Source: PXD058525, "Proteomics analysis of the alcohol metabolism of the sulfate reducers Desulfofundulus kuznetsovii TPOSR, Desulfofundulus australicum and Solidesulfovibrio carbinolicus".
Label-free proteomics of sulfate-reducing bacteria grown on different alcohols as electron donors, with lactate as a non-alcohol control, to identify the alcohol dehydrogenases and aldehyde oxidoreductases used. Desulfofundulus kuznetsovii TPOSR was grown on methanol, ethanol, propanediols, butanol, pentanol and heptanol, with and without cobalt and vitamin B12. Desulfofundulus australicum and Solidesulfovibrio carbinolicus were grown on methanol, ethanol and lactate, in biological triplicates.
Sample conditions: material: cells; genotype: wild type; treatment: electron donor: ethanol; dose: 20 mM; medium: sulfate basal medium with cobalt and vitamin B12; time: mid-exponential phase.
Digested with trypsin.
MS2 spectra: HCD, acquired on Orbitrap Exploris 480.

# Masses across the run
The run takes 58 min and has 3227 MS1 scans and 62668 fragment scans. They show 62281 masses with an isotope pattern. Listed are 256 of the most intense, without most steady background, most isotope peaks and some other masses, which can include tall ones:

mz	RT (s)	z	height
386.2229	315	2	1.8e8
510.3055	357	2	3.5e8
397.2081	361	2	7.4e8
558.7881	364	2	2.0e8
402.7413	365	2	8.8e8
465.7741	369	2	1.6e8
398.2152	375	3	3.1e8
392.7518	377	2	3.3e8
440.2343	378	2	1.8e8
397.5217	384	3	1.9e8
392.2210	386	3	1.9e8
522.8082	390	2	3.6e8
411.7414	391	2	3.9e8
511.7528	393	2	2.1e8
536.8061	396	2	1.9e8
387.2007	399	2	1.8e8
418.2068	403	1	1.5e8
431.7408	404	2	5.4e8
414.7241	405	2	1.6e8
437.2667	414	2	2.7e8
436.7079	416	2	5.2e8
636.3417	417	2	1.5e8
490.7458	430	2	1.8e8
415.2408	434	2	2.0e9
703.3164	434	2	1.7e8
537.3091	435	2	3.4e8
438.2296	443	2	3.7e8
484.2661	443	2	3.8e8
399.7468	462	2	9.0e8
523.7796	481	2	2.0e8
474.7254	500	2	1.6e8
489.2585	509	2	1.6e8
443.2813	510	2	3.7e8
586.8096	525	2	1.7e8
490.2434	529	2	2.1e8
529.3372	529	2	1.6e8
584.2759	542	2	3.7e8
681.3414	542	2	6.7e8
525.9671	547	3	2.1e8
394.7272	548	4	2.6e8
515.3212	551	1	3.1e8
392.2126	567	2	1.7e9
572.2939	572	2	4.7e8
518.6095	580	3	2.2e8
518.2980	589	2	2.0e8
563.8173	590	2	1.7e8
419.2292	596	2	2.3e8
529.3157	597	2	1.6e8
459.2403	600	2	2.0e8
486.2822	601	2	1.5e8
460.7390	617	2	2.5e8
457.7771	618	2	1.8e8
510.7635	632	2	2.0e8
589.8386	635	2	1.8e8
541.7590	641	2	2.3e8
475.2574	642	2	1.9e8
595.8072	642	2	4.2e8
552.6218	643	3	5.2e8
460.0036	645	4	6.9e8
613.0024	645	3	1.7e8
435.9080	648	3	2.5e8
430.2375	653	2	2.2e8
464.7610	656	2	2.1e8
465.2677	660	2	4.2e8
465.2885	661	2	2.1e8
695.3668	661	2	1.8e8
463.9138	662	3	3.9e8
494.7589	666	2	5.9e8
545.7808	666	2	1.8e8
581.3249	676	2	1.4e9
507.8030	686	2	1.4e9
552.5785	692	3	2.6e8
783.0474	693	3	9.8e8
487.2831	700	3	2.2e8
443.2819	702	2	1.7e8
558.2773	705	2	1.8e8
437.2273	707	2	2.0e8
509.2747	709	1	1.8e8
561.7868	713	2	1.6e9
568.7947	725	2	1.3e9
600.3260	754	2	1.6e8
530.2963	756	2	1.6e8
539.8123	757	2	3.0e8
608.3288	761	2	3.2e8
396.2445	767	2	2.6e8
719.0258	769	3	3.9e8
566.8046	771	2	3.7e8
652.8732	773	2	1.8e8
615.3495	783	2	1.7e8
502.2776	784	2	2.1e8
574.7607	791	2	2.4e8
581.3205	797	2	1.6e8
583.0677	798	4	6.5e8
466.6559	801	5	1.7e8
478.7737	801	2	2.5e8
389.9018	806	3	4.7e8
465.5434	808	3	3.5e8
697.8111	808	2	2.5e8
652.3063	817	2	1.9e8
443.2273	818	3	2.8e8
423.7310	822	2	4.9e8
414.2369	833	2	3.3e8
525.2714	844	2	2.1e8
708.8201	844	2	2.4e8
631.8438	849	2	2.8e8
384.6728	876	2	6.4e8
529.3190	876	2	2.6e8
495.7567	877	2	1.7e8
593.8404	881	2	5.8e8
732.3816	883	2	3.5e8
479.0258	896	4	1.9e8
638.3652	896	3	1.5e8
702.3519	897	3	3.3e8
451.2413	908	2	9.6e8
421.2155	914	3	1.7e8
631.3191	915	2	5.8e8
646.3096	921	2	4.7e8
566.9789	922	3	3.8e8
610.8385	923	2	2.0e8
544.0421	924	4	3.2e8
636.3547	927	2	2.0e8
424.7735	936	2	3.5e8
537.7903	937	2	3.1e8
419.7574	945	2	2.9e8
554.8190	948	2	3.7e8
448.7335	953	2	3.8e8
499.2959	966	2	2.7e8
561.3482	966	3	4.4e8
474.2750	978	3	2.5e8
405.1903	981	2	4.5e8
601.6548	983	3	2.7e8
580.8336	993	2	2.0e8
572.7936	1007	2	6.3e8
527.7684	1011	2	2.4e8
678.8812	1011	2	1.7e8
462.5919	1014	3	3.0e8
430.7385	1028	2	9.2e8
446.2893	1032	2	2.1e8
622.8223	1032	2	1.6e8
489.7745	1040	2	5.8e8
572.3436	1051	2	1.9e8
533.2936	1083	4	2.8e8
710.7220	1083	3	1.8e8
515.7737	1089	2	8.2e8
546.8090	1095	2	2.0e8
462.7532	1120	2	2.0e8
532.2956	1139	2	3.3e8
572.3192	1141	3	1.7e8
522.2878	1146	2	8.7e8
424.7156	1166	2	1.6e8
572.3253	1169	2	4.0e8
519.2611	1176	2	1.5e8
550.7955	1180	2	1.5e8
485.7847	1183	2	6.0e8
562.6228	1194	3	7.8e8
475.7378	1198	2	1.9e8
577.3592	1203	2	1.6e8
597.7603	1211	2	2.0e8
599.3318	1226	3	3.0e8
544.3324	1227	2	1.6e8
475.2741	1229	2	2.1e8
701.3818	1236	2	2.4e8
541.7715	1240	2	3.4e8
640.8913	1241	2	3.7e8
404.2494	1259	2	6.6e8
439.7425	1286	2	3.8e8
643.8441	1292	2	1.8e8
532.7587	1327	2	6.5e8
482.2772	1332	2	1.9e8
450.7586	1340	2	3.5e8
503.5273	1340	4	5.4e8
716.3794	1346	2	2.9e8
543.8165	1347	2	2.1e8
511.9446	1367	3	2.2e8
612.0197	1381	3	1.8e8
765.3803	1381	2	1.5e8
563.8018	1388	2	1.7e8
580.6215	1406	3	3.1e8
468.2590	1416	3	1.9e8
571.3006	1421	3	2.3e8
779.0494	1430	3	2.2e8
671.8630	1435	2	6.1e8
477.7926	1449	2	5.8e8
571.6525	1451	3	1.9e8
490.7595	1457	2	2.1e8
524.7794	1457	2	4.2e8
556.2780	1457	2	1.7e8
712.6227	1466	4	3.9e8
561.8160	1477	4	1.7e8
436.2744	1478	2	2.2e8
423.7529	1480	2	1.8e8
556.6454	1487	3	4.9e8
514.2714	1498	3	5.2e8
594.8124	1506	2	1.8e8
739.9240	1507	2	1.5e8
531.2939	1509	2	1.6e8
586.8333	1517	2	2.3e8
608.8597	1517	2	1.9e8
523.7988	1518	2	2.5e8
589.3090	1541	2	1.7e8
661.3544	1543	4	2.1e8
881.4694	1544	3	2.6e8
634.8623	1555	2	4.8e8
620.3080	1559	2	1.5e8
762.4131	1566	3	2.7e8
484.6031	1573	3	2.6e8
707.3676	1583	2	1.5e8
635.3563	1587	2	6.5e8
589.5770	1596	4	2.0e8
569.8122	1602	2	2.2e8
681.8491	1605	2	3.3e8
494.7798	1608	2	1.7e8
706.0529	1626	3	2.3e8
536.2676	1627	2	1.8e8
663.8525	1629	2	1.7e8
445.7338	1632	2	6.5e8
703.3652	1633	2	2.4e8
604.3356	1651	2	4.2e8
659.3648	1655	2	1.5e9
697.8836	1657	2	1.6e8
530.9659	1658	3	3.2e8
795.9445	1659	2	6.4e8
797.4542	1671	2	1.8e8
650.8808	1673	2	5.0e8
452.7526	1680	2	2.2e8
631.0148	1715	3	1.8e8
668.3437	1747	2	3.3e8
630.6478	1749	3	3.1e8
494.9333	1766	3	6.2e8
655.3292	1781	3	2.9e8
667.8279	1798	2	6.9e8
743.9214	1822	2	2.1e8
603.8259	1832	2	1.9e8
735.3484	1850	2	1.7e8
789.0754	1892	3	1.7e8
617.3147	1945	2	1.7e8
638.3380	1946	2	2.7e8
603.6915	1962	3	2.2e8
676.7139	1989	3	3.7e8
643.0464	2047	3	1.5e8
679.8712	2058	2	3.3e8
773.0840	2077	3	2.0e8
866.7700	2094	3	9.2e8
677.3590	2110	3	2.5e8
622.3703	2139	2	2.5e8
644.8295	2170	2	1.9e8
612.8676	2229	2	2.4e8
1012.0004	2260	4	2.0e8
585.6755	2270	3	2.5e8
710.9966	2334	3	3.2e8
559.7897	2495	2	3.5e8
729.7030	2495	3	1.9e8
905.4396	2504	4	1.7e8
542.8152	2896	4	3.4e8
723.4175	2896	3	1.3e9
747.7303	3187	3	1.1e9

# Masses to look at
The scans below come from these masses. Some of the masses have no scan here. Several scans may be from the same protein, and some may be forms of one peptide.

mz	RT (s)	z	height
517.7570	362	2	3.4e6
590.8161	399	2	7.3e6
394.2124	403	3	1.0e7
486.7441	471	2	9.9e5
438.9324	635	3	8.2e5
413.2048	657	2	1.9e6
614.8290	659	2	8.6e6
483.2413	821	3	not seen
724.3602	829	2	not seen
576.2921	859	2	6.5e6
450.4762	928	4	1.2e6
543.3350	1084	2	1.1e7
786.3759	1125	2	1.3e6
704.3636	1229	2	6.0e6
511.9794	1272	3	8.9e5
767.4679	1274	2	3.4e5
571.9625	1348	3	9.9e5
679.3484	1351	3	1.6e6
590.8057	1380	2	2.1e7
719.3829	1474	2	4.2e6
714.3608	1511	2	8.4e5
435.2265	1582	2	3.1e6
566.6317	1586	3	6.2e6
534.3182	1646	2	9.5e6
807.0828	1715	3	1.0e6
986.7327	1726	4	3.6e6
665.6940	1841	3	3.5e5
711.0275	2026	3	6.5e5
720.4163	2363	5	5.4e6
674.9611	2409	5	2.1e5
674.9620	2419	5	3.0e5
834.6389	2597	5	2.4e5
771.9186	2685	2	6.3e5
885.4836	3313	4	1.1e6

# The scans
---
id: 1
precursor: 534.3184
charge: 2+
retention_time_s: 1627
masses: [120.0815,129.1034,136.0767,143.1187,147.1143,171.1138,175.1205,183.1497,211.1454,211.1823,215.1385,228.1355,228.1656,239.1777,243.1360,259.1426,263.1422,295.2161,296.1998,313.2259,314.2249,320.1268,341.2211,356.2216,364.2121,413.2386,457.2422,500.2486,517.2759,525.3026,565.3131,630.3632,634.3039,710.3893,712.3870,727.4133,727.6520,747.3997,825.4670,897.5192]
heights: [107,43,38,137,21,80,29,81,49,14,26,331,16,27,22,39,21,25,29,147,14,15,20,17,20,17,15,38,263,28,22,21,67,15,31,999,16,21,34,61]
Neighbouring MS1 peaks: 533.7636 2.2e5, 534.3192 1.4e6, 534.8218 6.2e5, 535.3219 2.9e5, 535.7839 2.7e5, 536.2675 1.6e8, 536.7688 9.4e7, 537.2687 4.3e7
Hits:
* GLGLPIPGSTR (99%)
Peak labels: 143.1187 (a2); 171.1138 (b2); 175.1205 (y1); 183.1497 (internal LP-28); 211.1454 (internal LP); 228.1355 (b3); 259.1426 (y5^2); 313.2259 (a4); 341.2211 (b4); 364.2121 (y7^2); 500.2486 (y5-17); 517.2759 (y5); 630.3632 (y6); 710.3893 (y7-17); 727.4133 (y7); 897.5192 (y9)

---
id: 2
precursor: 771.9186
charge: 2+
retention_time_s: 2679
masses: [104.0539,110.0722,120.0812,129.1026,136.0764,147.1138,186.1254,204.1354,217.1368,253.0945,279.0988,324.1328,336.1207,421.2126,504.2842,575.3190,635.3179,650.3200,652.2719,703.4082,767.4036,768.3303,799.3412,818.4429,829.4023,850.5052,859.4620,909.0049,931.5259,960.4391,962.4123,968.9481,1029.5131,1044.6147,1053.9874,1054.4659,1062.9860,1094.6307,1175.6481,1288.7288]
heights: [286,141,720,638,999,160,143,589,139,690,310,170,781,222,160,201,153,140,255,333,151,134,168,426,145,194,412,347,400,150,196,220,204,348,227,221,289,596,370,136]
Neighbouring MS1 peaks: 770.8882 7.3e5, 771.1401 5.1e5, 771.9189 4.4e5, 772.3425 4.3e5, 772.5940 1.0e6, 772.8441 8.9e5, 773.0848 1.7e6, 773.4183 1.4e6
Hits:
* YDGLPFTAAFILSK (90%)
Peak labels: 120.0812 (imm(F)); 129.1026 (y1-18); 136.0764 (imm(Y)); 147.1138 (y1); 279.0988 (b2); 336.1207 (b3); 635.3179 (internal PFTAAF); 850.5052 (y8); 1094.6307 (y10)

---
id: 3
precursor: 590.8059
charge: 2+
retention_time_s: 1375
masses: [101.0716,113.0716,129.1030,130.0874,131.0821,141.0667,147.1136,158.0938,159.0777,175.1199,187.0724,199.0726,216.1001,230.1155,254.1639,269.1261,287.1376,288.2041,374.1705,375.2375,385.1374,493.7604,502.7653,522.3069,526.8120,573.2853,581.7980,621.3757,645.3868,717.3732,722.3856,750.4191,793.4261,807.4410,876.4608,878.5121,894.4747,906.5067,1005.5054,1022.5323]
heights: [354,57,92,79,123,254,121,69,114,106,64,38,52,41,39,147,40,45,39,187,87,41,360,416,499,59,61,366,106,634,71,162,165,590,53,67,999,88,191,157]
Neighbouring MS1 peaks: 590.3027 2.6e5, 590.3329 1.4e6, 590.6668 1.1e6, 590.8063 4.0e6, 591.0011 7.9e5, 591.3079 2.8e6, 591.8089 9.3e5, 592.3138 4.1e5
Hits:
* GTQSGEVFSLR (99%)
Peak labels: 101.0716 (imm(Q)); 131.0821 (a2); 141.0667 (b2-18); 158.0938 (y1-17); 159.0777 (b2); 175.1199 (y1); 187.0724 (internal GE); 216.1001 (internal QS); 230.1155 (internal TQ); 269.1261 (b3-18); 287.1376 (b3); 288.2041 (y2); 374.1705 (b4); 375.2375 (y3); 502.7653 (y9-18^2); 522.3069 (y4); 581.7980 (precursor-18^2); 621.3757 (y5); 750.4191 (y6); 807.4410 (y7); 876.4608 (y8-18); 894.4747 (y8); 1005.5054 (y9-17); 1022.5323 (y9)

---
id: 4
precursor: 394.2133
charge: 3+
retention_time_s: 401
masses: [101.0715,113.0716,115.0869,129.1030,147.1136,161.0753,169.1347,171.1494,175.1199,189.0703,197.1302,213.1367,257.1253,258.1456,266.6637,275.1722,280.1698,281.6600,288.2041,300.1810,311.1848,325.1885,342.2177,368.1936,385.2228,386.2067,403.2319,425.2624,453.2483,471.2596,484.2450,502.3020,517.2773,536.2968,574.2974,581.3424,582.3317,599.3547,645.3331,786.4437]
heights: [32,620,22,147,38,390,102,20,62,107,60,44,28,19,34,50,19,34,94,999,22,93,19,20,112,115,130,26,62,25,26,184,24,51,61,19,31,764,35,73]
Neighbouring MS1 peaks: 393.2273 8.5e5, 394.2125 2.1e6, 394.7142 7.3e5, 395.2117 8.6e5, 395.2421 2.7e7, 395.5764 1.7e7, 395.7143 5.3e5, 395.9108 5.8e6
Hits:
* GPRPQAGNDLR (90%)
Peak labels: 101.0715 (imm(Q)); 175.1199 (y1); 288.2041 (y2); 311.1848 (b3); 385.2228 (y3-18); 386.2067 (y3-17); 403.2319 (y3); 517.2773 (y4); 536.2968 (b5); 574.2974 (y5); 645.3331 (y6)

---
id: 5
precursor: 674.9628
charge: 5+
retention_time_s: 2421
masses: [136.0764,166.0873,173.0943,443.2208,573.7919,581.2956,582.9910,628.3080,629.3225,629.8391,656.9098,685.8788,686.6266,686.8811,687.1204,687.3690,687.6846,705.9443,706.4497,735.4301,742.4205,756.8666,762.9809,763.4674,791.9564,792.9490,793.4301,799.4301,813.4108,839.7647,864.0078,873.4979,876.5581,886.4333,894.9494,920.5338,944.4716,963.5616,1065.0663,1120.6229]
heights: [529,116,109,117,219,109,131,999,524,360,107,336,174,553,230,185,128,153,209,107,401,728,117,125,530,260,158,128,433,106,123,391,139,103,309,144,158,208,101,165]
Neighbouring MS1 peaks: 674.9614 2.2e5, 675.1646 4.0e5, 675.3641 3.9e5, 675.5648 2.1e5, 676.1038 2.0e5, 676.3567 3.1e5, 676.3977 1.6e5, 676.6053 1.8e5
Hits:
* LRGEGDPGLHGGPPGDLYVILHVEVDKVFER (90%)
Peak labels: 136.0764 (imm(Y)); 573.7919 (b12^2); 628.3080 (b6); 685.8788 (y11^2); 742.4205 (y12^2); 756.8666 (b16^2); 791.9564 (y13^2); 793.4301 (y6); 813.4108 (b17^2); 873.4979 (y14^2); 886.4333 (b18-17^2); 894.9494 (b18^2); 944.4716 (b19^2); 1120.6229 (y9)

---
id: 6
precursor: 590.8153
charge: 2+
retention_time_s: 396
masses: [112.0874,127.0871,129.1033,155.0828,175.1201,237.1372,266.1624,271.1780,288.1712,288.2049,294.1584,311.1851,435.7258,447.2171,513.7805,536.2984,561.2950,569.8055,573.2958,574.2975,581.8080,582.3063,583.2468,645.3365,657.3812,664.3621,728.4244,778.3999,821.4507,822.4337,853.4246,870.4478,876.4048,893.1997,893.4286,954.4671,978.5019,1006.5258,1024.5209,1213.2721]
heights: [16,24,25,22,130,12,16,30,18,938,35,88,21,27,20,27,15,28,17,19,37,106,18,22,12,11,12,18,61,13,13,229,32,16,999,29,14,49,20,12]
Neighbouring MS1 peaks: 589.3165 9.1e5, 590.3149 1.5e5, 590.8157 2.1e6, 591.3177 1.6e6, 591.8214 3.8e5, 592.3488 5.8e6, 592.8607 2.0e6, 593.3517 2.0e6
The same neutral mass as scan 4, in a different charge state and at about the same time. Shared peaks include scan 4's b3, b5, y1, y2, y5 and y6.
Hits:
* GPRPQAGNDLR (99%)
Peak labels: 112.0874 (imm(R-17)); 127.0871 (a2); 155.0828 (b2); 175.1201 (y1); 271.1780 (y2-17); 288.2049 (y2); 294.1584 (b3-17); 311.1851 (b3); 435.7258 (y8^2); 447.2171 (b9^2); 513.7805 (y9^2); 536.2984 (b5); 574.2975 (y5); 581.8080 (precursor-18^2); 582.3063 (precursor-17^2); 583.2468 (internal PQAGND); 645.3365 (y6); 664.3621 (b7); 778.3999 (b8); 853.4246 (y8-17); 870.4478 (y8); 876.4048 (b9-17); 893.4286 (b9)

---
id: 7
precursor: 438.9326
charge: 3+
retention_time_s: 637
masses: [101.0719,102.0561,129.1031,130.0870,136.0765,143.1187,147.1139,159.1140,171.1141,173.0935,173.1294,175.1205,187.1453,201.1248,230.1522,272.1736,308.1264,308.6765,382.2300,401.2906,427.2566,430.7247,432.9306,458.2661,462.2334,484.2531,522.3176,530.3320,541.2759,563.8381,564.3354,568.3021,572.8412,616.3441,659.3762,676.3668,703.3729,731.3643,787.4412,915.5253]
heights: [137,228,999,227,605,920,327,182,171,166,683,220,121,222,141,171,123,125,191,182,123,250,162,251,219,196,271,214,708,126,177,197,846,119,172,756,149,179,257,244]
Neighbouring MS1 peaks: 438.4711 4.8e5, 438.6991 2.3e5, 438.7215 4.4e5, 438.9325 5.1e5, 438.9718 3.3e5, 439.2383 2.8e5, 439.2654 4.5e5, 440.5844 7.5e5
Hits:
* GLTKKQEELLR (99%)
Peak labels: 101.0719 (imm(Q)); 102.0561 (imm(E)); 143.1187 (a2); 171.1141 (b2); 175.1205 (y1); 382.2300 (y9^3); 401.2906 (y3); 432.9306 (precursor-18^3); 458.2661 (y7^2); 522.3176 (y8^2); 530.3320 (y4); 563.8381 (y9-18^2); 564.3354 (y9-17^2); 572.8412 (y9^2); 659.3762 (y5); 787.4412 (y6); 915.5253 (y7)

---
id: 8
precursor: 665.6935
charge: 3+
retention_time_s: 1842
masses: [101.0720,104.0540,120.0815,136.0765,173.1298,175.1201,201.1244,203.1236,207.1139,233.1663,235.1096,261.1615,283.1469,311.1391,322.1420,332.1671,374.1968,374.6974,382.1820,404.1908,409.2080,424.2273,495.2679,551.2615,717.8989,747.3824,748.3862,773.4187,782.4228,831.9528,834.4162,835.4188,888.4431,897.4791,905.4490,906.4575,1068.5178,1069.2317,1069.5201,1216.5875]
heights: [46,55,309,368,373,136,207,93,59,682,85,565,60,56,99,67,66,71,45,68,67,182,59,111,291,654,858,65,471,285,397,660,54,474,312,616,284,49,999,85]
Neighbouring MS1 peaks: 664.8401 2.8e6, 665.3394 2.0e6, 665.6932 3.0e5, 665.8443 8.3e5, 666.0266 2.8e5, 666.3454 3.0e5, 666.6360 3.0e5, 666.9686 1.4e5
Hits:
* TVMVEGNYSGQLASLIRR as its M+1 isotope (90%)
Peak labels: 101.0720 (imm(Q)); 104.0540 (imm(M)); 136.0765 (imm(Y)); 173.1298 (a2); 175.1201 (y1); 201.1244 (b2); 332.1671 (b3); 717.8989 (y13^2); 773.4187 (y14-18^2); 782.4228 (y14^2); 831.9528 (y15^2); 897.4791 (y16^2)

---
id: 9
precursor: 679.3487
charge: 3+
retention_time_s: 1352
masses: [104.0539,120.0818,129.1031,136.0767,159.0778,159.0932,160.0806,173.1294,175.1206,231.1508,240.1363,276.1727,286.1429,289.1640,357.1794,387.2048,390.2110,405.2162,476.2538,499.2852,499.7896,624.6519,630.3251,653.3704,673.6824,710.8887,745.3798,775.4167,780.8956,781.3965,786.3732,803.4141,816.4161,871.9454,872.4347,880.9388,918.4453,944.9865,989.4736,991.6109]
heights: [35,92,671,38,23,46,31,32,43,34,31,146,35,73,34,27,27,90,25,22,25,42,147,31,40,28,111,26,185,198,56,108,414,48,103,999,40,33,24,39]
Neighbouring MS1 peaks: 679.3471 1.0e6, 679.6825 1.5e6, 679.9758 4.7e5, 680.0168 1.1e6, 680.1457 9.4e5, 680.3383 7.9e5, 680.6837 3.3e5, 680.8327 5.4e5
Hits:
* FKEAAEAYEVLRNPENR (99%)
Peak labels: 120.0818 (imm(F)); 136.0767 (imm(Y)); 175.1206 (y1); 276.1727 (b2); 289.1640 (y2); 387.2048 (b3-18); 405.2162 (b3); 476.2538 (b4); 499.2852 (y8^2); 499.7896 (y8^2 isotope); 630.3251 (y16^3); 745.3798 (y12^2); 780.8956 (y13^2); 781.3965 (y13^2 isotope); 816.4161 (y14^2); 880.9388 (y15^2); 944.9865 (y16^2)

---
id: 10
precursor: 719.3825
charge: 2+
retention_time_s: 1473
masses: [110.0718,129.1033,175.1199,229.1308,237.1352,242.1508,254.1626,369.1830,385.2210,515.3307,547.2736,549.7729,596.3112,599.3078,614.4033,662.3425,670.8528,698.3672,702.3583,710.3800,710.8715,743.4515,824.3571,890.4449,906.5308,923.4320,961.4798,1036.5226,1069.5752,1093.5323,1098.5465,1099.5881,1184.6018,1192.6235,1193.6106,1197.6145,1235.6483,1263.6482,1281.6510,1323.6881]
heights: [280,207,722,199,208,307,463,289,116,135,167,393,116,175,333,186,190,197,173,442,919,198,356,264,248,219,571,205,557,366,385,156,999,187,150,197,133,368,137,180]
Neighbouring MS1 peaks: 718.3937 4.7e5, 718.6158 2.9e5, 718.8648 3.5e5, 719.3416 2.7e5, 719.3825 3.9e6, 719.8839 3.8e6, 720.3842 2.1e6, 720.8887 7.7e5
Hits:
* PRDYYEVLGVAR (99%)
Peak labels: 175.1199 (y1); 229.1308 (y2-17); 237.1352 (b2-17); 254.1626 (b2); 369.1830 (b3); 385.2210 (y4-17); 515.3307 (y5); 547.2736 (b9^2); 614.4033 (y6); 662.3425 (y11-17^2); 670.8528 (y11^2); 710.3800 (precursor-18^2); 710.8715 (precursor-17^2); 743.4515 (y7); 824.3571 (b6); 923.4320 (b7); 1036.5226 (b8); 1069.5752 (y9); 1093.5323 (b9); 1184.6018 (y10); 1192.6235 (b10); 1235.6483 (a11); 1263.6482 (b11); 1323.6881 (y11-17)

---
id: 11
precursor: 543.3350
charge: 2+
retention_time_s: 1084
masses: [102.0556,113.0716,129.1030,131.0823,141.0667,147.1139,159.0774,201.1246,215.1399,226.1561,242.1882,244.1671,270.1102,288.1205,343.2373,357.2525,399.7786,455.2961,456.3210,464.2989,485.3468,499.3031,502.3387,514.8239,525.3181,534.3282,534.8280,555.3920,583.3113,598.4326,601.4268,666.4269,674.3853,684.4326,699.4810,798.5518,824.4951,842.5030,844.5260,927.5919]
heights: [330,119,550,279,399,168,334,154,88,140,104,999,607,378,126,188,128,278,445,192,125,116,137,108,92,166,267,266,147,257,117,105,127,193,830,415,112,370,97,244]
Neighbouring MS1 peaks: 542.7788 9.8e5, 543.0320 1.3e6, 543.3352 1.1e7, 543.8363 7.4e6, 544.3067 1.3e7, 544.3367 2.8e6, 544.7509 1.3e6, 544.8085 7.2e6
Hits:
* GTEVTLKIPK (99%)
Peak labels: 102.0556 (imm(E)); 129.1030 (y1-18); 131.0823 (a2); 141.0667 (b2-18); 147.1139 (y1); 159.0774 (b2); 201.1246 (internal VT); 215.1399 (internal TL); 226.1561 (y2-18); 242.1882 (internal LK); 244.1671 (y2); 270.1102 (b3-18); 288.1205 (b3); 343.2373 (internal TLK); 357.2525 (y3); 399.7786 (y7^2); 455.2961 (y8-18^2); 456.3210 (internal TLKI); 464.2989 (y8^2); 485.3468 (y4); 514.8239 (y9^2); 534.3282 (precursor-18^2); 583.3113 (b6-18); 598.4326 (y5); 699.4810 (y6); 798.5518 (y7); 824.4951 (b8-18); 842.5030 (b8); 927.5919 (y8)

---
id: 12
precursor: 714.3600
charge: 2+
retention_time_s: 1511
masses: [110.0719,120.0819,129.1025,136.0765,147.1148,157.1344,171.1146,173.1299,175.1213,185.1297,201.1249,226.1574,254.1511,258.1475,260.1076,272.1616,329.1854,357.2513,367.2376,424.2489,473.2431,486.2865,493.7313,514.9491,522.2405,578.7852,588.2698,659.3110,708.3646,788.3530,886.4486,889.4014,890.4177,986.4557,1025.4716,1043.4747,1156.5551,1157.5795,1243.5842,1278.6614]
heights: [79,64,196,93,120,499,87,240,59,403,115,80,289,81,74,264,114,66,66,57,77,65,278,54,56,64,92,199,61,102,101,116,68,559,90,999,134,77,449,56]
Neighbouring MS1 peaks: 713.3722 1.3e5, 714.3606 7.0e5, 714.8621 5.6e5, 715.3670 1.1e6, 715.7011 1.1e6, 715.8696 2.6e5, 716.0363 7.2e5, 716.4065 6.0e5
Hits:
* AISLGPTEADYYK (99%)
Peak labels: 129.1025 (y1-18); 136.0765 (imm(Y)); 147.1148 (y1); 157.1344 (a2); 171.1146 (internal LG); 173.1299 (internal IS-28); 185.1297 (b2); 201.1249 (internal IS); 254.1511 (b3-18); 258.1475 (internal SLG); 272.1616 (b3); 367.2376 (b4-18); 473.2431 (y3); 493.7313 (y8^2); 522.2405 (y9^2); 578.7852 (y10^2); 588.2698 (y4); 659.3110 (y5); 788.3530 (y6); 889.4014 (y7); 986.4557 (y8); 1025.4716 (y9-18); 1043.4747 (y9); 1156.5551 (y10); 1243.5842 (y11)

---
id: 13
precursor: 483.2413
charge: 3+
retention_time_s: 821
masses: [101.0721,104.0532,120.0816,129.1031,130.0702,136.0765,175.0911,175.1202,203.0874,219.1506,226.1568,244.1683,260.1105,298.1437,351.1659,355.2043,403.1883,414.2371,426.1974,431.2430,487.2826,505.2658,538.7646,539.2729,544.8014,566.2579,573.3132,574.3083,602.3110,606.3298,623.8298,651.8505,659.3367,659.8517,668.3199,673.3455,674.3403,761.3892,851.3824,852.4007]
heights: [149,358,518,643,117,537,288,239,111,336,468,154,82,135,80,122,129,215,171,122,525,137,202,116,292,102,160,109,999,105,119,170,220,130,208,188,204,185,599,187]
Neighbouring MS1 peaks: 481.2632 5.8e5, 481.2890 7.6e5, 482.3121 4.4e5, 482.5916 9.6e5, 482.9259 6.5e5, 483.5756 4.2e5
Hits:
* GHAHYYLAQYPK (90%)
Peak labels: 101.0721 (imm(Q)); 129.1031 (y1-18); 136.0765 (imm(Y)); 226.1568 (y2-18); 244.1683 (y2); 403.1883 (b4); 566.2579 (b5); 606.3298 (y5)

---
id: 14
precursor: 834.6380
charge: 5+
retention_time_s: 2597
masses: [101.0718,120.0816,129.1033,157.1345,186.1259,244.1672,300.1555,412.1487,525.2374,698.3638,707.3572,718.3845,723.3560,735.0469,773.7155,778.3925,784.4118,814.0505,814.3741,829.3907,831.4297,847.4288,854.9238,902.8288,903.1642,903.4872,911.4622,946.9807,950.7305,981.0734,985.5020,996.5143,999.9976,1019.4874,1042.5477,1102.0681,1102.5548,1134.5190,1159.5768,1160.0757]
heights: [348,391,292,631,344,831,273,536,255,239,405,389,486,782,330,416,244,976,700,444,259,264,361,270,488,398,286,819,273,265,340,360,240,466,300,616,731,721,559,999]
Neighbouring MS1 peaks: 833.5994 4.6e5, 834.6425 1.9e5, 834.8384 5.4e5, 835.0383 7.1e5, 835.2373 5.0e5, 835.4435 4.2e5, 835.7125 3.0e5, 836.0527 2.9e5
Hits:
* QGQDLVYRQEITFVQAALGHKIEVPTLDGDETMEIPK (60%)
* none of these (40%)
Peak labels: 101.0718 (a1); 120.0816 (imm(F)); 129.1033 (y1-18); 244.1672 (y2); 412.1487 (b4-17); 525.2374 (b5-17); 707.3572 (b12-18^2); 718.3845 (y6); 723.3560 (y13^2); 831.4297 (y23^3); 847.4288 (y7); 1019.4874 (y9); 1102.5548 (y20-18^2); 1134.5190 (y10)

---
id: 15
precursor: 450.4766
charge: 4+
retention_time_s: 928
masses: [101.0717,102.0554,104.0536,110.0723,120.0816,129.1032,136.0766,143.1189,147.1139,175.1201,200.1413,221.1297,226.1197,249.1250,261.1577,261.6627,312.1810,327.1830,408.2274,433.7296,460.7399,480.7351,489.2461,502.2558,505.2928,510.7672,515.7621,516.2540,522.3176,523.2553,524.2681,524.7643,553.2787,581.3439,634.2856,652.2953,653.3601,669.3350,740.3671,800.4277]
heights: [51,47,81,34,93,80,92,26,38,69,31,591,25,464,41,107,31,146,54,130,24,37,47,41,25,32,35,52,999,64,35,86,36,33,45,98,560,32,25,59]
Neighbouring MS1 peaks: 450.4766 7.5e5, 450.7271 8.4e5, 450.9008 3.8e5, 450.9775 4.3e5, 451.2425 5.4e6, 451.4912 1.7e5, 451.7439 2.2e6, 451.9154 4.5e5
Hits:
* ARSDKYQQAVEDFNK (99%)
Peak labels: 101.0717 (imm(Q)); 102.0554 (imm(E)); 120.0816 (imm(F)); 129.1032 (y1-18); 136.0766 (imm(Y)); 147.1139 (y1); 261.1577 (y2); 408.2274 (y3); 480.7351 (b8-17^2); 489.2461 (b8^2); 515.7621 (b9-18^2); 516.2540 (b9-17^2); 523.2553 (y4); 524.7643 (b9^2); 634.2856 (y5-18); 652.2953 (y5)

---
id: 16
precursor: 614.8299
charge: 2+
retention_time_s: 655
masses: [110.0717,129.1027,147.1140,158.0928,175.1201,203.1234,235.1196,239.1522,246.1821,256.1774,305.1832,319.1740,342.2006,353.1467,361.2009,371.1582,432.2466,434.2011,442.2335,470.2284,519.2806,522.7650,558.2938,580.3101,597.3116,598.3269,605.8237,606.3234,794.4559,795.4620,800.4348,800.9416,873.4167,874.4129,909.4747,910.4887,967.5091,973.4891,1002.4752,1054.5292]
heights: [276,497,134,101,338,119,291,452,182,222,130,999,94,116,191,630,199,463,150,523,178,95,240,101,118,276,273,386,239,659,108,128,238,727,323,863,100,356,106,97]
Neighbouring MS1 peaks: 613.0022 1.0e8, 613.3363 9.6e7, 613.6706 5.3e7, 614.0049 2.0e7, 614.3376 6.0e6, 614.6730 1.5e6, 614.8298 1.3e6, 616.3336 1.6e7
Hits:
* VRVPAGVDDGSR as its M+1 isotope (85%)
* none of these (15%)
Peak labels: 158.0928 (y1-17); 175.1201 (y1); 239.1522 (b2-17); 256.1774 (b2); 319.1740 (y3); 434.2011 (y4); 794.4559 (b8); 795.4620 (b8 isotope); 873.4167 (y9); 874.4129 (y9 isotope); 909.4747 (b9)

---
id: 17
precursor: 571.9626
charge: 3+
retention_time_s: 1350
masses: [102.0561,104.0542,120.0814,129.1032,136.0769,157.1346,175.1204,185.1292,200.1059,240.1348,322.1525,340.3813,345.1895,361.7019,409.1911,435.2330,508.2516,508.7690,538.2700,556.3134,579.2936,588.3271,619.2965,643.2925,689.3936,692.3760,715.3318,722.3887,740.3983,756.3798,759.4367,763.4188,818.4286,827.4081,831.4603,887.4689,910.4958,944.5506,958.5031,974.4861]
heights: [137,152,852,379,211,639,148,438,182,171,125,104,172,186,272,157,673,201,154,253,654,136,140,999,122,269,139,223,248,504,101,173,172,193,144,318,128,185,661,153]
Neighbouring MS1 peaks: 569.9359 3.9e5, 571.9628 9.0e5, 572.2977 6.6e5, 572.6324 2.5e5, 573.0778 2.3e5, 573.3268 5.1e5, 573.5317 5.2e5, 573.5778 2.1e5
Hits:
* AIEKNPSFALAYSM[+15.9949]R (99%)
Peak labels: 102.0561 (imm(E)); 104.0542 (imm(M)); 120.0814 (imm(F)); 136.0769 (imm(Y)); 157.1346 (a2); 175.1204 (y1); 185.1292 (b2); 322.1525 (y2); 345.1895 (y3-64); 361.7019 (b7-18^2); 409.1911 (y3); 435.2330 (b8-18^2); 508.2516 (y4-64); 556.3134 (b5); 579.2936 (y5-64); 643.2925 (y5); 692.3760 (y6-64); 722.3887 (b7-18); 740.3983 (b7); 756.3798 (y6); 763.4188 (y7-64); 827.4081 (y7); 887.4689 (b8); 958.5031 (b9); 974.4861 (y8)

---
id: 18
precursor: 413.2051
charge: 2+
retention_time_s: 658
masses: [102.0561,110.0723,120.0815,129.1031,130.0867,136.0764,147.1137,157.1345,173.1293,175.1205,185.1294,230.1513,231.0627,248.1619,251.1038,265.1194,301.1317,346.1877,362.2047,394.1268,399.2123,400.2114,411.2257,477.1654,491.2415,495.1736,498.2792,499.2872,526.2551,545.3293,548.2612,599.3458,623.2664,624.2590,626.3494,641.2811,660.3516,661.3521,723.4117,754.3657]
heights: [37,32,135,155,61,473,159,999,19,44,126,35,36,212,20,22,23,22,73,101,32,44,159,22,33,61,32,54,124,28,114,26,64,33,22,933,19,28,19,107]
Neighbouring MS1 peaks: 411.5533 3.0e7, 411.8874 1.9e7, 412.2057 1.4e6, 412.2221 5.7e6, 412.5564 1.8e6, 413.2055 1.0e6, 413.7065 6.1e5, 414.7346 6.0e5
Hits:
* AIDDYTK (99%)
Peak labels: 129.1031 (y1-18); 130.0867 (y1-17); 136.0764 (imm(Y)); 147.1137 (y1); 157.1345 (a2); 185.1294 (b2); 230.1513 (y2-18); 231.0627 (internal DD); 248.1619 (y2); 265.1194 (internal YT); 394.1268 (internal DDY); 411.2257 (y3); 495.1736 (internal DDYT); 526.2551 (y4); 623.2664 (y5-18); 624.2590 (y5-17); 641.2811 (y5); 754.3657 (y6)

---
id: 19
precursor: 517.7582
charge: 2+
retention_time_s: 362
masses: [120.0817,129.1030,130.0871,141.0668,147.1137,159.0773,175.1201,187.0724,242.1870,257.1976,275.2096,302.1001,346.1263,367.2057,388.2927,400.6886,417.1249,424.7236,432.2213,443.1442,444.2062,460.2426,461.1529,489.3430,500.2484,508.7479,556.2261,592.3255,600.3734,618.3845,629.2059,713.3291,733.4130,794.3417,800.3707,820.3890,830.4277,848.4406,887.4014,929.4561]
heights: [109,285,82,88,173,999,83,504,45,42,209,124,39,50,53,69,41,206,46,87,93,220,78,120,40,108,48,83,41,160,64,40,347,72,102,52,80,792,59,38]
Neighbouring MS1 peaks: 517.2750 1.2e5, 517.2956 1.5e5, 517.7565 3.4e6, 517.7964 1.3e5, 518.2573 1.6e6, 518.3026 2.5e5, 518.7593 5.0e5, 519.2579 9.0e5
Hits:
* DADDETIKK (99%)
Peak labels: 129.1030 (y1-18); 130.0871 (y1-17); 147.1137 (y1); 159.0773 (a2); 187.0724 (b2); 242.1870 (internal IK); 257.1976 (y2-18); 275.2096 (y2); 302.1001 (b3); 346.1263 (internal DET); 367.2057 (y6^2); 388.2927 (y3); 417.1249 (b4); 424.7236 (y7^2); 460.2426 (y8^2); 461.1529 (internal DDET); 489.3430 (y4); 508.7479 (precursor-18^2); 600.3734 (y5-18); 618.3845 (y5); 629.2059 (b6-18); 733.4130 (y6); 830.4277 (y7-18); 848.4406 (y7)

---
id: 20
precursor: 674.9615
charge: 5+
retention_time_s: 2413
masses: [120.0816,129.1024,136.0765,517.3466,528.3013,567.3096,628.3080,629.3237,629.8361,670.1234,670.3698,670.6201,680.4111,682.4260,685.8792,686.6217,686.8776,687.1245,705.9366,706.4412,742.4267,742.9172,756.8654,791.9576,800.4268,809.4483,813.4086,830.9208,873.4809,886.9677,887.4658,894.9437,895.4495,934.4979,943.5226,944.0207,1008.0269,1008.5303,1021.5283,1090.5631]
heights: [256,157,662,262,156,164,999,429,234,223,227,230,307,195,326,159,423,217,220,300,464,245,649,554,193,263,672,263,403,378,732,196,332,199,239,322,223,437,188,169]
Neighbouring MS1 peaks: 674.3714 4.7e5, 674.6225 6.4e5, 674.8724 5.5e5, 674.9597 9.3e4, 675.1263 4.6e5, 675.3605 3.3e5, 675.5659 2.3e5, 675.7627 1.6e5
Same precursor as scan 5 and at about the same time. Shared peaks include scan 5's b6, b16^2, b17^2, b18^2, y11^2, y12^2, y13^2 and y14^2.
Hits:
* LRGEGDPGLHGGPPGDLYVILHVEVDKVFER (90%)
Peak labels: 120.0816 (imm(F)); 136.0765 (imm(Y)); 528.3013 (y13^3); 628.3080 (b6); 629.3237 (y10^2); 685.8792 (y11^2); 742.4267 (y12^2); 756.8654 (b16^2); 791.9576 (y13^2); 813.4086 (b17^2); 873.4809 (y14^2); 894.9437 (b18^2); 895.4495 (b9); 1021.5283 (y8)

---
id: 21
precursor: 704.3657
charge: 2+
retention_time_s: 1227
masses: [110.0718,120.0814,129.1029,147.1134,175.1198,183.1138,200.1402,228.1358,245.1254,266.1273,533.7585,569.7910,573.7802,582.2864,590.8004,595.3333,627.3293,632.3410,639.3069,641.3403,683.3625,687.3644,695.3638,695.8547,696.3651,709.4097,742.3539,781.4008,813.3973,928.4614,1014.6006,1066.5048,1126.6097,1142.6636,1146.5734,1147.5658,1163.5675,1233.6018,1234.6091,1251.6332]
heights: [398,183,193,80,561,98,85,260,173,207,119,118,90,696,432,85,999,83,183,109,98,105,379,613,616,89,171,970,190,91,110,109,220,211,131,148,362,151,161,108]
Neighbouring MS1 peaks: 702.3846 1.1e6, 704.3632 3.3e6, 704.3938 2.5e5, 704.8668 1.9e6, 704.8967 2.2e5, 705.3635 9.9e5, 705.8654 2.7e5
Hits:
* LNPNRADFFASR (99%)
Peak labels: 120.0814 (imm(F)); 175.1198 (y1); 200.1402 (a2); 228.1358 (b2); 245.1254 (y2-17); 533.7585 (y9-17^2); 582.2864 (y10-17^2); 590.8004 (y10^2); 595.3333 (b5); 627.3293 (y5); 639.3069 (y11-17^2); 695.3638 (precursor-18^2); 695.8547 (precursor-17^2); 742.3539 (y6); 781.4008 (b7); 813.3973 (y7); 928.4614 (b8); 1066.5048 (y9-17); 1146.5734 (b10); 1163.5675 (y10-17); 1233.6018 (b11); 1234.6091 (b11 isotope)

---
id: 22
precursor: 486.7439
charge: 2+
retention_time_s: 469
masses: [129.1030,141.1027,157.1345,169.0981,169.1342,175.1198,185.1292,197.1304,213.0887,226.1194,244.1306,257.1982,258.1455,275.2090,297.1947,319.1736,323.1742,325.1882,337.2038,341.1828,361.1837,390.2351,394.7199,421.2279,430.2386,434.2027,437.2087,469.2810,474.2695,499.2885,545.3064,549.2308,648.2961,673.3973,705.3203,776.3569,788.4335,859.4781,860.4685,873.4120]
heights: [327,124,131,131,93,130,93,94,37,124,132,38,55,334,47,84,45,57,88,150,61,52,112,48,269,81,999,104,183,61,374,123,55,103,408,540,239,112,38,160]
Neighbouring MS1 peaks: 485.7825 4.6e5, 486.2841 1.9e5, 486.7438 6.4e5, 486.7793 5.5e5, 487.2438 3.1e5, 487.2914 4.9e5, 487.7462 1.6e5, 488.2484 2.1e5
Hits:
* VPAGVDDGSR (99%)
Peak labels: 141.1027 (internal PA-28); 169.0981 (internal PA); 169.1342 (a2); 175.1198 (y1); 197.1304 (b2); 226.1194 (internal PAG); 297.1947 (a4); 319.1736 (y3); 325.1882 (b4); 434.2027 (y4); 437.2087 (y9^2); 549.2308 (y5); 648.2961 (y6); 705.3203 (y7); 776.3569 (y8); 873.4120 (y9)
Likely co-fragmented peptide: IADKALADR [z=2] - 185.1292 (b2); 361.1837 (y3); 474.2695 (y4); 499.2885 (b5); 545.3064 (y5); 788.4335 (y7)

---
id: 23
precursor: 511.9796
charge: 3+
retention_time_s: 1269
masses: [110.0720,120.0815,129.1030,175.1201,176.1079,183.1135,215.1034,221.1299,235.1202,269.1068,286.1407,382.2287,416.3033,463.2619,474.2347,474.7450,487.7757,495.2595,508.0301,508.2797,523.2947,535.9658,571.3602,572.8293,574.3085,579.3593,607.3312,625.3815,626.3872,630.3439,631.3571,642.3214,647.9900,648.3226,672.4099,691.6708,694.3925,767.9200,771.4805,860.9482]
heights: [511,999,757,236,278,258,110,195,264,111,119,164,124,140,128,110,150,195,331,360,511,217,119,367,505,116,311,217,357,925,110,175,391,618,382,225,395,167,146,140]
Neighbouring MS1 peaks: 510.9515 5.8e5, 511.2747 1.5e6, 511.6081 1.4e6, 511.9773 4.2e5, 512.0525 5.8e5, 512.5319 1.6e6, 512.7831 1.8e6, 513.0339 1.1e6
Hits:
* KGDLLVHVTVVTPR (90%)
Peak labels: 110.0720 (imm(H)); 175.1201 (y1); 382.2287 (b7^2); 571.3602 (y5); 626.3872 (b6); 672.4099 (y6); 771.4805 (y7)

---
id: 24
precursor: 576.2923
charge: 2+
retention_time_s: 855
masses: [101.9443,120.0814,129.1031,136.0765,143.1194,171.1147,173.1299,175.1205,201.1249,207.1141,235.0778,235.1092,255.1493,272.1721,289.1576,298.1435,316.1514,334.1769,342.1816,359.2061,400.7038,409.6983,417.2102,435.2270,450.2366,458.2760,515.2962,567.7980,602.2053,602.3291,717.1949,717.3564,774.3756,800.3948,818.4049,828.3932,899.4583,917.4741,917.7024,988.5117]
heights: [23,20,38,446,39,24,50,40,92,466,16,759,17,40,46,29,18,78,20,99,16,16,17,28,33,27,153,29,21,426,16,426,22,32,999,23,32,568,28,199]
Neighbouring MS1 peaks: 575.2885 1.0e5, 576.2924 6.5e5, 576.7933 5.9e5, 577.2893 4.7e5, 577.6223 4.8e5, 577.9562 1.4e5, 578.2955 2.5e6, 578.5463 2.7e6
Hits:
* YAVTDSGVSPR (99%)
Peak labels: 136.0765 (imm(Y)); 143.1194 (internal AV-28); 171.1147 (internal AV); 173.1299 (internal VT-28); 175.1205 (y1); 201.1249 (internal VT); 207.1141 (a2); 235.1092 (b2); 255.1493 (y2-17); 272.1721 (y2); 298.1435 (internal VTD-18); 316.1514 (internal VTD); 334.1769 (b3); 342.1816 (y3-17); 359.2061 (y3); 400.7038 (y8-18^2); 435.2270 (b4); 450.2366 (y9-18^2); 458.2760 (y4); 515.2962 (y5); 602.3291 (y6); 717.3564 (y7); 800.3948 (y8-18); 818.4049 (y8); 899.4583 (y9-18); 917.4741 (y9); 988.5117 (y10)

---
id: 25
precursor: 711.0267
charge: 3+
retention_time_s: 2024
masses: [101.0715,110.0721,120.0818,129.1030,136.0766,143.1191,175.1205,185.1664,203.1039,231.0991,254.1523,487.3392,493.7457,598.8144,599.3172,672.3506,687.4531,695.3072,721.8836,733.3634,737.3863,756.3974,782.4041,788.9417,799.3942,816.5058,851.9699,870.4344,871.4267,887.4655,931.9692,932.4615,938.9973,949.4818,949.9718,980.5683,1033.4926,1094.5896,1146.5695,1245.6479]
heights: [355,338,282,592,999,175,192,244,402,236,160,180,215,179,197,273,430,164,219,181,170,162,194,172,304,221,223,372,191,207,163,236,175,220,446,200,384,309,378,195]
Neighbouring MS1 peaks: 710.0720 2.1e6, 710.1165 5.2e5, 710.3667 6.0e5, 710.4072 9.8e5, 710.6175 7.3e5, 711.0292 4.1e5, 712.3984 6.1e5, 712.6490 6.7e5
Hits:
* TEQADLDLVLYAGHGEFPR (90%)
Peak labels: 101.0715 (imm(Q)); 110.0721 (imm(H)); 120.0818 (imm(F)); 136.0766 (imm(Y)); 175.1205 (y1); 203.1039 (a2); 231.0991 (b2); 737.3863 (y13^2); 799.3942 (y7); 870.4344 (y8); 1033.4926 (y9); 1146.5695 (y10); 1245.6479 (y11)

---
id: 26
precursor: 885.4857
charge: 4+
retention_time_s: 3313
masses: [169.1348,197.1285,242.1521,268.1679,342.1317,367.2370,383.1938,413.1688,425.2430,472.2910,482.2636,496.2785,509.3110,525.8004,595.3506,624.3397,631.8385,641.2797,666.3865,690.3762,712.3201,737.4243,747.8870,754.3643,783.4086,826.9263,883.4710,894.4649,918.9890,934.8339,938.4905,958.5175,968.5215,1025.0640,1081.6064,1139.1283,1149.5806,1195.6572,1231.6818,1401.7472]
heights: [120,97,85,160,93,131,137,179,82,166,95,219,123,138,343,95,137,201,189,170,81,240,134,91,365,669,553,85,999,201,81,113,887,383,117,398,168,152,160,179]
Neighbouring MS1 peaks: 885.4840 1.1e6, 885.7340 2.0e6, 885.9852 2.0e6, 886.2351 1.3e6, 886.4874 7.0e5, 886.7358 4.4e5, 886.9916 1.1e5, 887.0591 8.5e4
Hits:
* IDPVAVAAPDEAIDLLVALSADTLDIHRGDLSPR (90%)
Peak labels: 169.1348 (internal PV-28); 197.1285 (internal PV); 242.1521 (internal AVA); 268.1679 (internal PVA); 342.1317 (internal PDE); 367.2370 (internal PVAV); 383.1938 (internal DPVA); 413.1688 (internal APDE); 425.2430 (b4); 472.2910 (y4); 496.2785 (b5); 509.3110 (internal PVAVAA); 525.8004 (y9^2); 595.3506 (b6); 641.2797 (internal PDEAID); 666.3865 (b7); 690.3762 (y12^2); 737.4243 (b8); 747.8870 (y13^2); 783.4086 (y14^2); 826.9263 (y15^2); 883.4710 (y16^2); 918.9890 (y17^2); 934.8339 (y26^3); 958.5175 (y27^3); 968.5215 (y18^2); 1025.0640 (y19^2); 1081.6064 (y20^2); 1139.1283 (y21^2); 1149.5806 (b12); 1195.6572 (y22^2); 1401.7472 (y26^2)

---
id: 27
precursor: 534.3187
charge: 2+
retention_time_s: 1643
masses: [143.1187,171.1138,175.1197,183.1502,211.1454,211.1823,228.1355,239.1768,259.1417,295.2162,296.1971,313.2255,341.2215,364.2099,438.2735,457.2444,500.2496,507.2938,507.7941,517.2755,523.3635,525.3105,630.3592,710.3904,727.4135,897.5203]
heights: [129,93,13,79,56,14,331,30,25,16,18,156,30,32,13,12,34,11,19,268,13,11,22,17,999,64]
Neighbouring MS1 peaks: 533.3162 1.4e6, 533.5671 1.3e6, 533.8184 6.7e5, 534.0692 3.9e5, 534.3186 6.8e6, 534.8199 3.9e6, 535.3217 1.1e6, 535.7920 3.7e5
Same precursor as scan 1 and at about the same time. The peaks in common include scan 1's b4, y1, y5, y5^2, y6, y7, y7^2 and y9.
Hits:
* GLGLPIPGSTR (99%)
Peak labels: 143.1187 (a2); 171.1138 (b2); 175.1197 (y1); 183.1502 (internal LP-28); 211.1454 (internal LP); 228.1355 (b3); 259.1417 (y5^2); 313.2255 (a4); 341.2215 (b4); 364.2099 (y7^2); 438.2735 (b5); 500.2496 (y5-17); 517.2755 (y5); 525.3105 (precursor-18^2); 630.3592 (y6); 710.3904 (y7-17); 727.4135 (y7); 897.5203 (y9)

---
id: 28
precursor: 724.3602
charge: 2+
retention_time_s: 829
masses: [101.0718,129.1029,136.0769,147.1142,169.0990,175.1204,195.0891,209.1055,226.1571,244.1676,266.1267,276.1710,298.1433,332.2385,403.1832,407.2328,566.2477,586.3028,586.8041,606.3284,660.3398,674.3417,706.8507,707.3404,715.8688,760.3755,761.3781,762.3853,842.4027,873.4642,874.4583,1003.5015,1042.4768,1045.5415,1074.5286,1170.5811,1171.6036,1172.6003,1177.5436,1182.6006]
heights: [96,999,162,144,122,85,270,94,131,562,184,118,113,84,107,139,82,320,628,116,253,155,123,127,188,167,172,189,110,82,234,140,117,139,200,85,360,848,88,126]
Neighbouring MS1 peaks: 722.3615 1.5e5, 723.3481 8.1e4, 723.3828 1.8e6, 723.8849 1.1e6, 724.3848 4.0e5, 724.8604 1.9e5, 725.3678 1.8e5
The same neutral mass as scan 13, in a different charge state and at about the same time. Recurring here: scan 13's b4, b5, y2 and y5.
Hits:
* GHAHYYLAQYPK (90%)
Peak labels: 101.0718 (imm(Q)); 129.1029 (y1-18); 136.0769 (imm(Y)); 147.1142 (y1); 195.0891 (b2); 226.1571 (y2-18); 244.1676 (y2); 266.1267 (b3); 403.1832 (b4); 407.2328 (y3); 566.2477 (b5); 606.3284 (y5); 842.4027 (b7); 1045.5415 (y8); 1182.6006 (y9)

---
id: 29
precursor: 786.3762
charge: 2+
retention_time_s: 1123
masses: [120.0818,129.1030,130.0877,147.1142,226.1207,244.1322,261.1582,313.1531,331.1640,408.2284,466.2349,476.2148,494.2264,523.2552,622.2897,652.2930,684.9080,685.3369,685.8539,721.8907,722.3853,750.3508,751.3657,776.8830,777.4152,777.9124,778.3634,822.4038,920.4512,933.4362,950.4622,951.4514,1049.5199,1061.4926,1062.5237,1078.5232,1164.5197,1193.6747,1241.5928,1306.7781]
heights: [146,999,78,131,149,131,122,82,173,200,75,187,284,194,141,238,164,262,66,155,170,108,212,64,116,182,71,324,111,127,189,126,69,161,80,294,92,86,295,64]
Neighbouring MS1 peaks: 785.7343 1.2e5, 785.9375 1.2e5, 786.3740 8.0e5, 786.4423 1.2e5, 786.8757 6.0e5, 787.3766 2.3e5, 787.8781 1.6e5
Relative to scan 15, this peptide measures about 227.14 Da lighter. Shared peaks include scan 15's y1, y2, y3, y4 and y5.
Hits:
* SDKYQQAVEDFNK (99%)
Peak labels: 120.0818 (imm(F)); 129.1030 (y1-18); 130.0877 (y1-17); 147.1142 (y1); 244.1322 (y2-17); 261.1582 (y2); 313.1531 (b3-18); 331.1640 (b3); 408.2284 (y3); 466.2349 (a4); 476.2148 (b4-18); 494.2264 (b4); 523.2552 (y4); 622.2897 (b5); 652.2930 (y5); 685.3369 (y11^2); 750.3508 (b6); 751.3657 (y6); 822.4038 (y7); 920.4512 (b8); 933.4362 (y8-17); 950.4622 (y8); 1061.4926 (y9-17); 1078.5232 (y9); 1164.5197 (b10); 1241.5928 (y10)

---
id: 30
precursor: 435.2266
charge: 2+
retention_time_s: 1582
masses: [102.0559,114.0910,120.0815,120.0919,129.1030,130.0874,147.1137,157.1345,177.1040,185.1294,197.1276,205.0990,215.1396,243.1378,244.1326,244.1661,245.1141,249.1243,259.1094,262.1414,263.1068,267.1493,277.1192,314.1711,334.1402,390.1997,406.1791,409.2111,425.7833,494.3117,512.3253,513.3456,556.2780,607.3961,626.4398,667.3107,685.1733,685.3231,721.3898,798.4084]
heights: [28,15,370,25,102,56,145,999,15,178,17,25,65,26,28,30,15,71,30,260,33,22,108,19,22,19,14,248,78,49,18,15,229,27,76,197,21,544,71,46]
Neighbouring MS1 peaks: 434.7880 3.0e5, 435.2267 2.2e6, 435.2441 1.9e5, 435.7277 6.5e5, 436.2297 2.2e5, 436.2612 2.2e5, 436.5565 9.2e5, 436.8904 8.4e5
Hits:
* AIEFFDK (99%)
Peak labels: 102.0559 (imm(E)); 120.0815 (imm(F)); 129.1030 (y1-18); 130.0874 (y1-17); 147.1137 (y1); 157.1345 (a2); 185.1294 (b2); 244.1326 (y2-18); 245.1141 (y2-17); 249.1243 (internal EF-28); 259.1094 (internal EF-18); 262.1414 (y2); 263.1068 (internal FD); 277.1192 (internal EF); 314.1711 (b3); 409.2111 (y3); 556.2780 (y4); 667.3107 (y5-18); 685.3231 (y5); 798.4084 (y6)

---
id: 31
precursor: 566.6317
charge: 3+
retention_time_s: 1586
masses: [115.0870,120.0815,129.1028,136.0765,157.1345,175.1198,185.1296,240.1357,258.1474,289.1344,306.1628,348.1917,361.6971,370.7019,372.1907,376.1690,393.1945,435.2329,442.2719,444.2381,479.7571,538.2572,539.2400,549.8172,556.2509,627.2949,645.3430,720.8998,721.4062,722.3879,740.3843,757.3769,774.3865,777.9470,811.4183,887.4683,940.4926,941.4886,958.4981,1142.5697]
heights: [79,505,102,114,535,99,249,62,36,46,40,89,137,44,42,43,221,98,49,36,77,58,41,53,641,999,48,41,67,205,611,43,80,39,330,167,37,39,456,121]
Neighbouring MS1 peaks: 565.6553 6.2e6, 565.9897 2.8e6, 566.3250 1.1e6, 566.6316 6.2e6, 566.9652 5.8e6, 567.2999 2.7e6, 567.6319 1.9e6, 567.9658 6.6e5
Compared with scan 17, the neutral mass is about 15.99 Da lighter. Shared peaks include that scan's b2, b8, b9 and y1. Moved by the same mass: scan 17's y2 to 306.1628, y3 to 393.1945, y5 to 627.2949, y7 to 811.4183.
Hits:
* AIEKNPSFALAYSMR (99%)
Peak labels: 120.0815 (imm(F)); 136.0765 (imm(Y)); 157.1345 (a2); 175.1198 (y1); 185.1296 (b2); 240.1357 (internal EK-18); 258.1474 (internal EK); 289.1344 (y2-17); 306.1628 (y2); 348.1917 (internal LAY); 361.6971 (b7-18^2); 370.7019 (b7^2); 372.1907 (internal EKN); 376.1690 (y3-17); 393.1945 (y3); 435.2329 (b8-18^2); 442.2719 (b4); 444.2381 (b8^2); 479.7571 (b9^2); 539.2400 (y4-17); 556.2509 (y4); 627.2949 (y5); 722.3879 (b7-18); 757.3769 (y13^2); 811.4183 (y7); 887.4683 (b8); 940.4926 (b9-18); 941.4886 (b9-17); 958.4981 (b9); 1142.5697 (y10)

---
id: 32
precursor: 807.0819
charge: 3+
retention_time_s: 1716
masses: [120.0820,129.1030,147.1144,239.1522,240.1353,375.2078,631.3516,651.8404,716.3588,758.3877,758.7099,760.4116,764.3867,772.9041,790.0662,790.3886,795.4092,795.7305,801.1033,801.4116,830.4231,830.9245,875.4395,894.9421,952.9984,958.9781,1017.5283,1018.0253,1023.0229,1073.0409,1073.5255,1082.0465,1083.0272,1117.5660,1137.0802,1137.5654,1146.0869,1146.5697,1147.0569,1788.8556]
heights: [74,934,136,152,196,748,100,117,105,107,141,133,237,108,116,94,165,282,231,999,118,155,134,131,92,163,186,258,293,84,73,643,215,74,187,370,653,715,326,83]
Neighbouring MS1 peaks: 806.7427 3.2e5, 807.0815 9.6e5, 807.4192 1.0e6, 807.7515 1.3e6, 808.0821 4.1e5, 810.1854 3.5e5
Hits:
* KQEELLREFEELDEQKPMK (99%)
Peak labels: 120.0820 (imm(F)); 129.1030 (y1-18); 147.1144 (y1); 239.1522 (b2-18); 240.1353 (b2-17); 375.2078 (y3); 631.3516 (y5); 651.8404 (b10^2); 716.3588 (b11^2); 760.4116 (y6); 764.3867 (b12-17^2); 772.9041 (b12^2); 801.4116 (precursor-17^3); 830.4231 (b13^2); 830.9245 (y13-18^2); 875.4395 (y7); 894.9421 (b14^2); 952.9984 (y15^2); 958.9781 (b15^2); 1017.5283 (y16^2); 1018.0253 (y16^2 isotope); 1023.0229 (b16^2); 1073.0409 (y17-18^2); 1073.5255 (y17-17^2); 1082.0465 (y17^2); 1117.5660 (y9); 1137.0802 (b18^2); 1137.5654 (y18-17^2); 1146.0869 (y18^2); 1788.8556 (b14)

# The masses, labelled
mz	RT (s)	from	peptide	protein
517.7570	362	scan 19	DADDETIKK	dnaJ
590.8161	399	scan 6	GPRPQAGNDLR	dnaJ
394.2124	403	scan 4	GPRPQAGNDLR	dnaJ
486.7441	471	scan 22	VPAGVDDGSR	dnaJ
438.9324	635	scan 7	GLTKKQEELLR	dnaJ
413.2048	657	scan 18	AIDDYTK	Peptidoglycan-binding protein (A0A4P6HJ27)
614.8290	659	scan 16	VRVPAGVDDGSR as its M+1 isotope	dnaJ
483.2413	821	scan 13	GHAHYYLAQYPK	Peptidoglycan-binding protein (A0A4P6HJ27)
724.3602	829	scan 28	GHAHYYLAQYPK	Peptidoglycan-binding protein (A0A4P6HJ27)
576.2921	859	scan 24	YAVTDSGVSPR	2-oxoacid:acceptor oxidoreductase subunit alpha (A0A4P6HKM0)
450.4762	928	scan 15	ARSDKYQQAVEDFNK	Peptidoglycan-binding protein (A0A4P6HJ27)
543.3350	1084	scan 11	GTEVTLKIPK	dnaJ
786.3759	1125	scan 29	SDKYQQAVEDFNK	Peptidoglycan-binding protein (A0A4P6HJ27)
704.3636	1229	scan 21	LNPNRADFFASR	Peptidoglycan-binding protein (A0A4P6HJ27)
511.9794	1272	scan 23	KGDLLVHVTVVTPR	dnaJ
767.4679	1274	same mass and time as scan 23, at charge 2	KGDLLVHVTVVTPR	dnaJ
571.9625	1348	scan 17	AIEKNPSFALAYSM[+15.9949]R	Peptidoglycan-binding protein (A0A4P6HJ27)
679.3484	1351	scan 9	FKEAAEAYEVLRNPENR	dnaJ
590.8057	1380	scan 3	GTQSGEVFSLR	dnaJ
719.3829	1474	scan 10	PRDYYEVLGVAR	dnaJ
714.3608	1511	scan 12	AISLGPTEADYYK	Peptidoglycan-binding protein (A0A4P6HJ27)
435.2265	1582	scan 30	AIEFFDK	Peptidoglycan-binding protein (A0A4P6HJ27)
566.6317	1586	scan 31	AIEKNPSFALAYSMR	Peptidoglycan-binding protein (A0A4P6HJ27)
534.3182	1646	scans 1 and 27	GLGLPIPGSTR	dnaJ
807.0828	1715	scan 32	KQEELLREFEELDEQKPMK	dnaJ
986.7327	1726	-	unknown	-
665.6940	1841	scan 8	TVMVEGNYSGQLASLIRR as its M+1 isotope	2-oxoacid:acceptor oxidoreductase subunit alpha (A0A4P6HKM0)
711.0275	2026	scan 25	TEQADLDLVLYAGHGEFPR	2-oxoacid:acceptor oxidoreductase subunit alpha (A0A4P6HKM0)
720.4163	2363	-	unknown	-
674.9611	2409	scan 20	LRGEGDPGLHGGPPGDLYVILHVEVDKVFER	dnaJ
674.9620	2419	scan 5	LRGEGDPGLHGGPPGDLYVILHVEVDKVFER	dnaJ
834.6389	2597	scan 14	QGQDLVYRQEITFVQAALGHKIEVPTLDGDETMEIPK (uncertain)	dnaJ, if the peptide is right
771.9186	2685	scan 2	YDGLPFTAAFILSK	2-oxoacid:acceptor oxidoreductase subunit alpha (A0A4P6HKM0)
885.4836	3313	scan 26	IDPVAVAAPDEAIDLLVALSADTLDIHRGDLSPR	2-oxoacid:acceptor oxidoreductase subunit alpha (A0A4P6HKM0)

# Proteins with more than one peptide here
- Scans 1, 3, 4, 5, 6, 7, 9, 10, 11, 16, 19, 20, 22, 23, 27 and 32: 13 peptides of Chaperone protein DnaJ (dnaJ, A0A4P6HJZ5, Solidesulfovibrio carbinolicus). These scans cover residues 2-22, 46-62, 108-118, 131-140, 214-225, 228-258 and 296-354 of its 369 residues. Scan 14 may belong here too.
- Scans 2, 8, 24, 25 and 26: 5 peptides of 2-oxoacid:acceptor oxidoreductase subunit alpha (C3Y92_08000, A0A4P6HKM0, Solidesulfovibrio carbinolicus). These scans cover residues 57-90, 303-321, 392-402, 515-532 and 545-558 of its 564 residues.
- Scans 12, 13, 15, 17, 18, 21, 28, 29, 30 and 31: 8 peptides of Peptidoglycan-binding protein (C3Y92_06160, A0A4P6HJ27, Solidesulfovibrio carbinolicus). These scans cover residues 332-338, 342-387 and 392-419 of its 460 residues.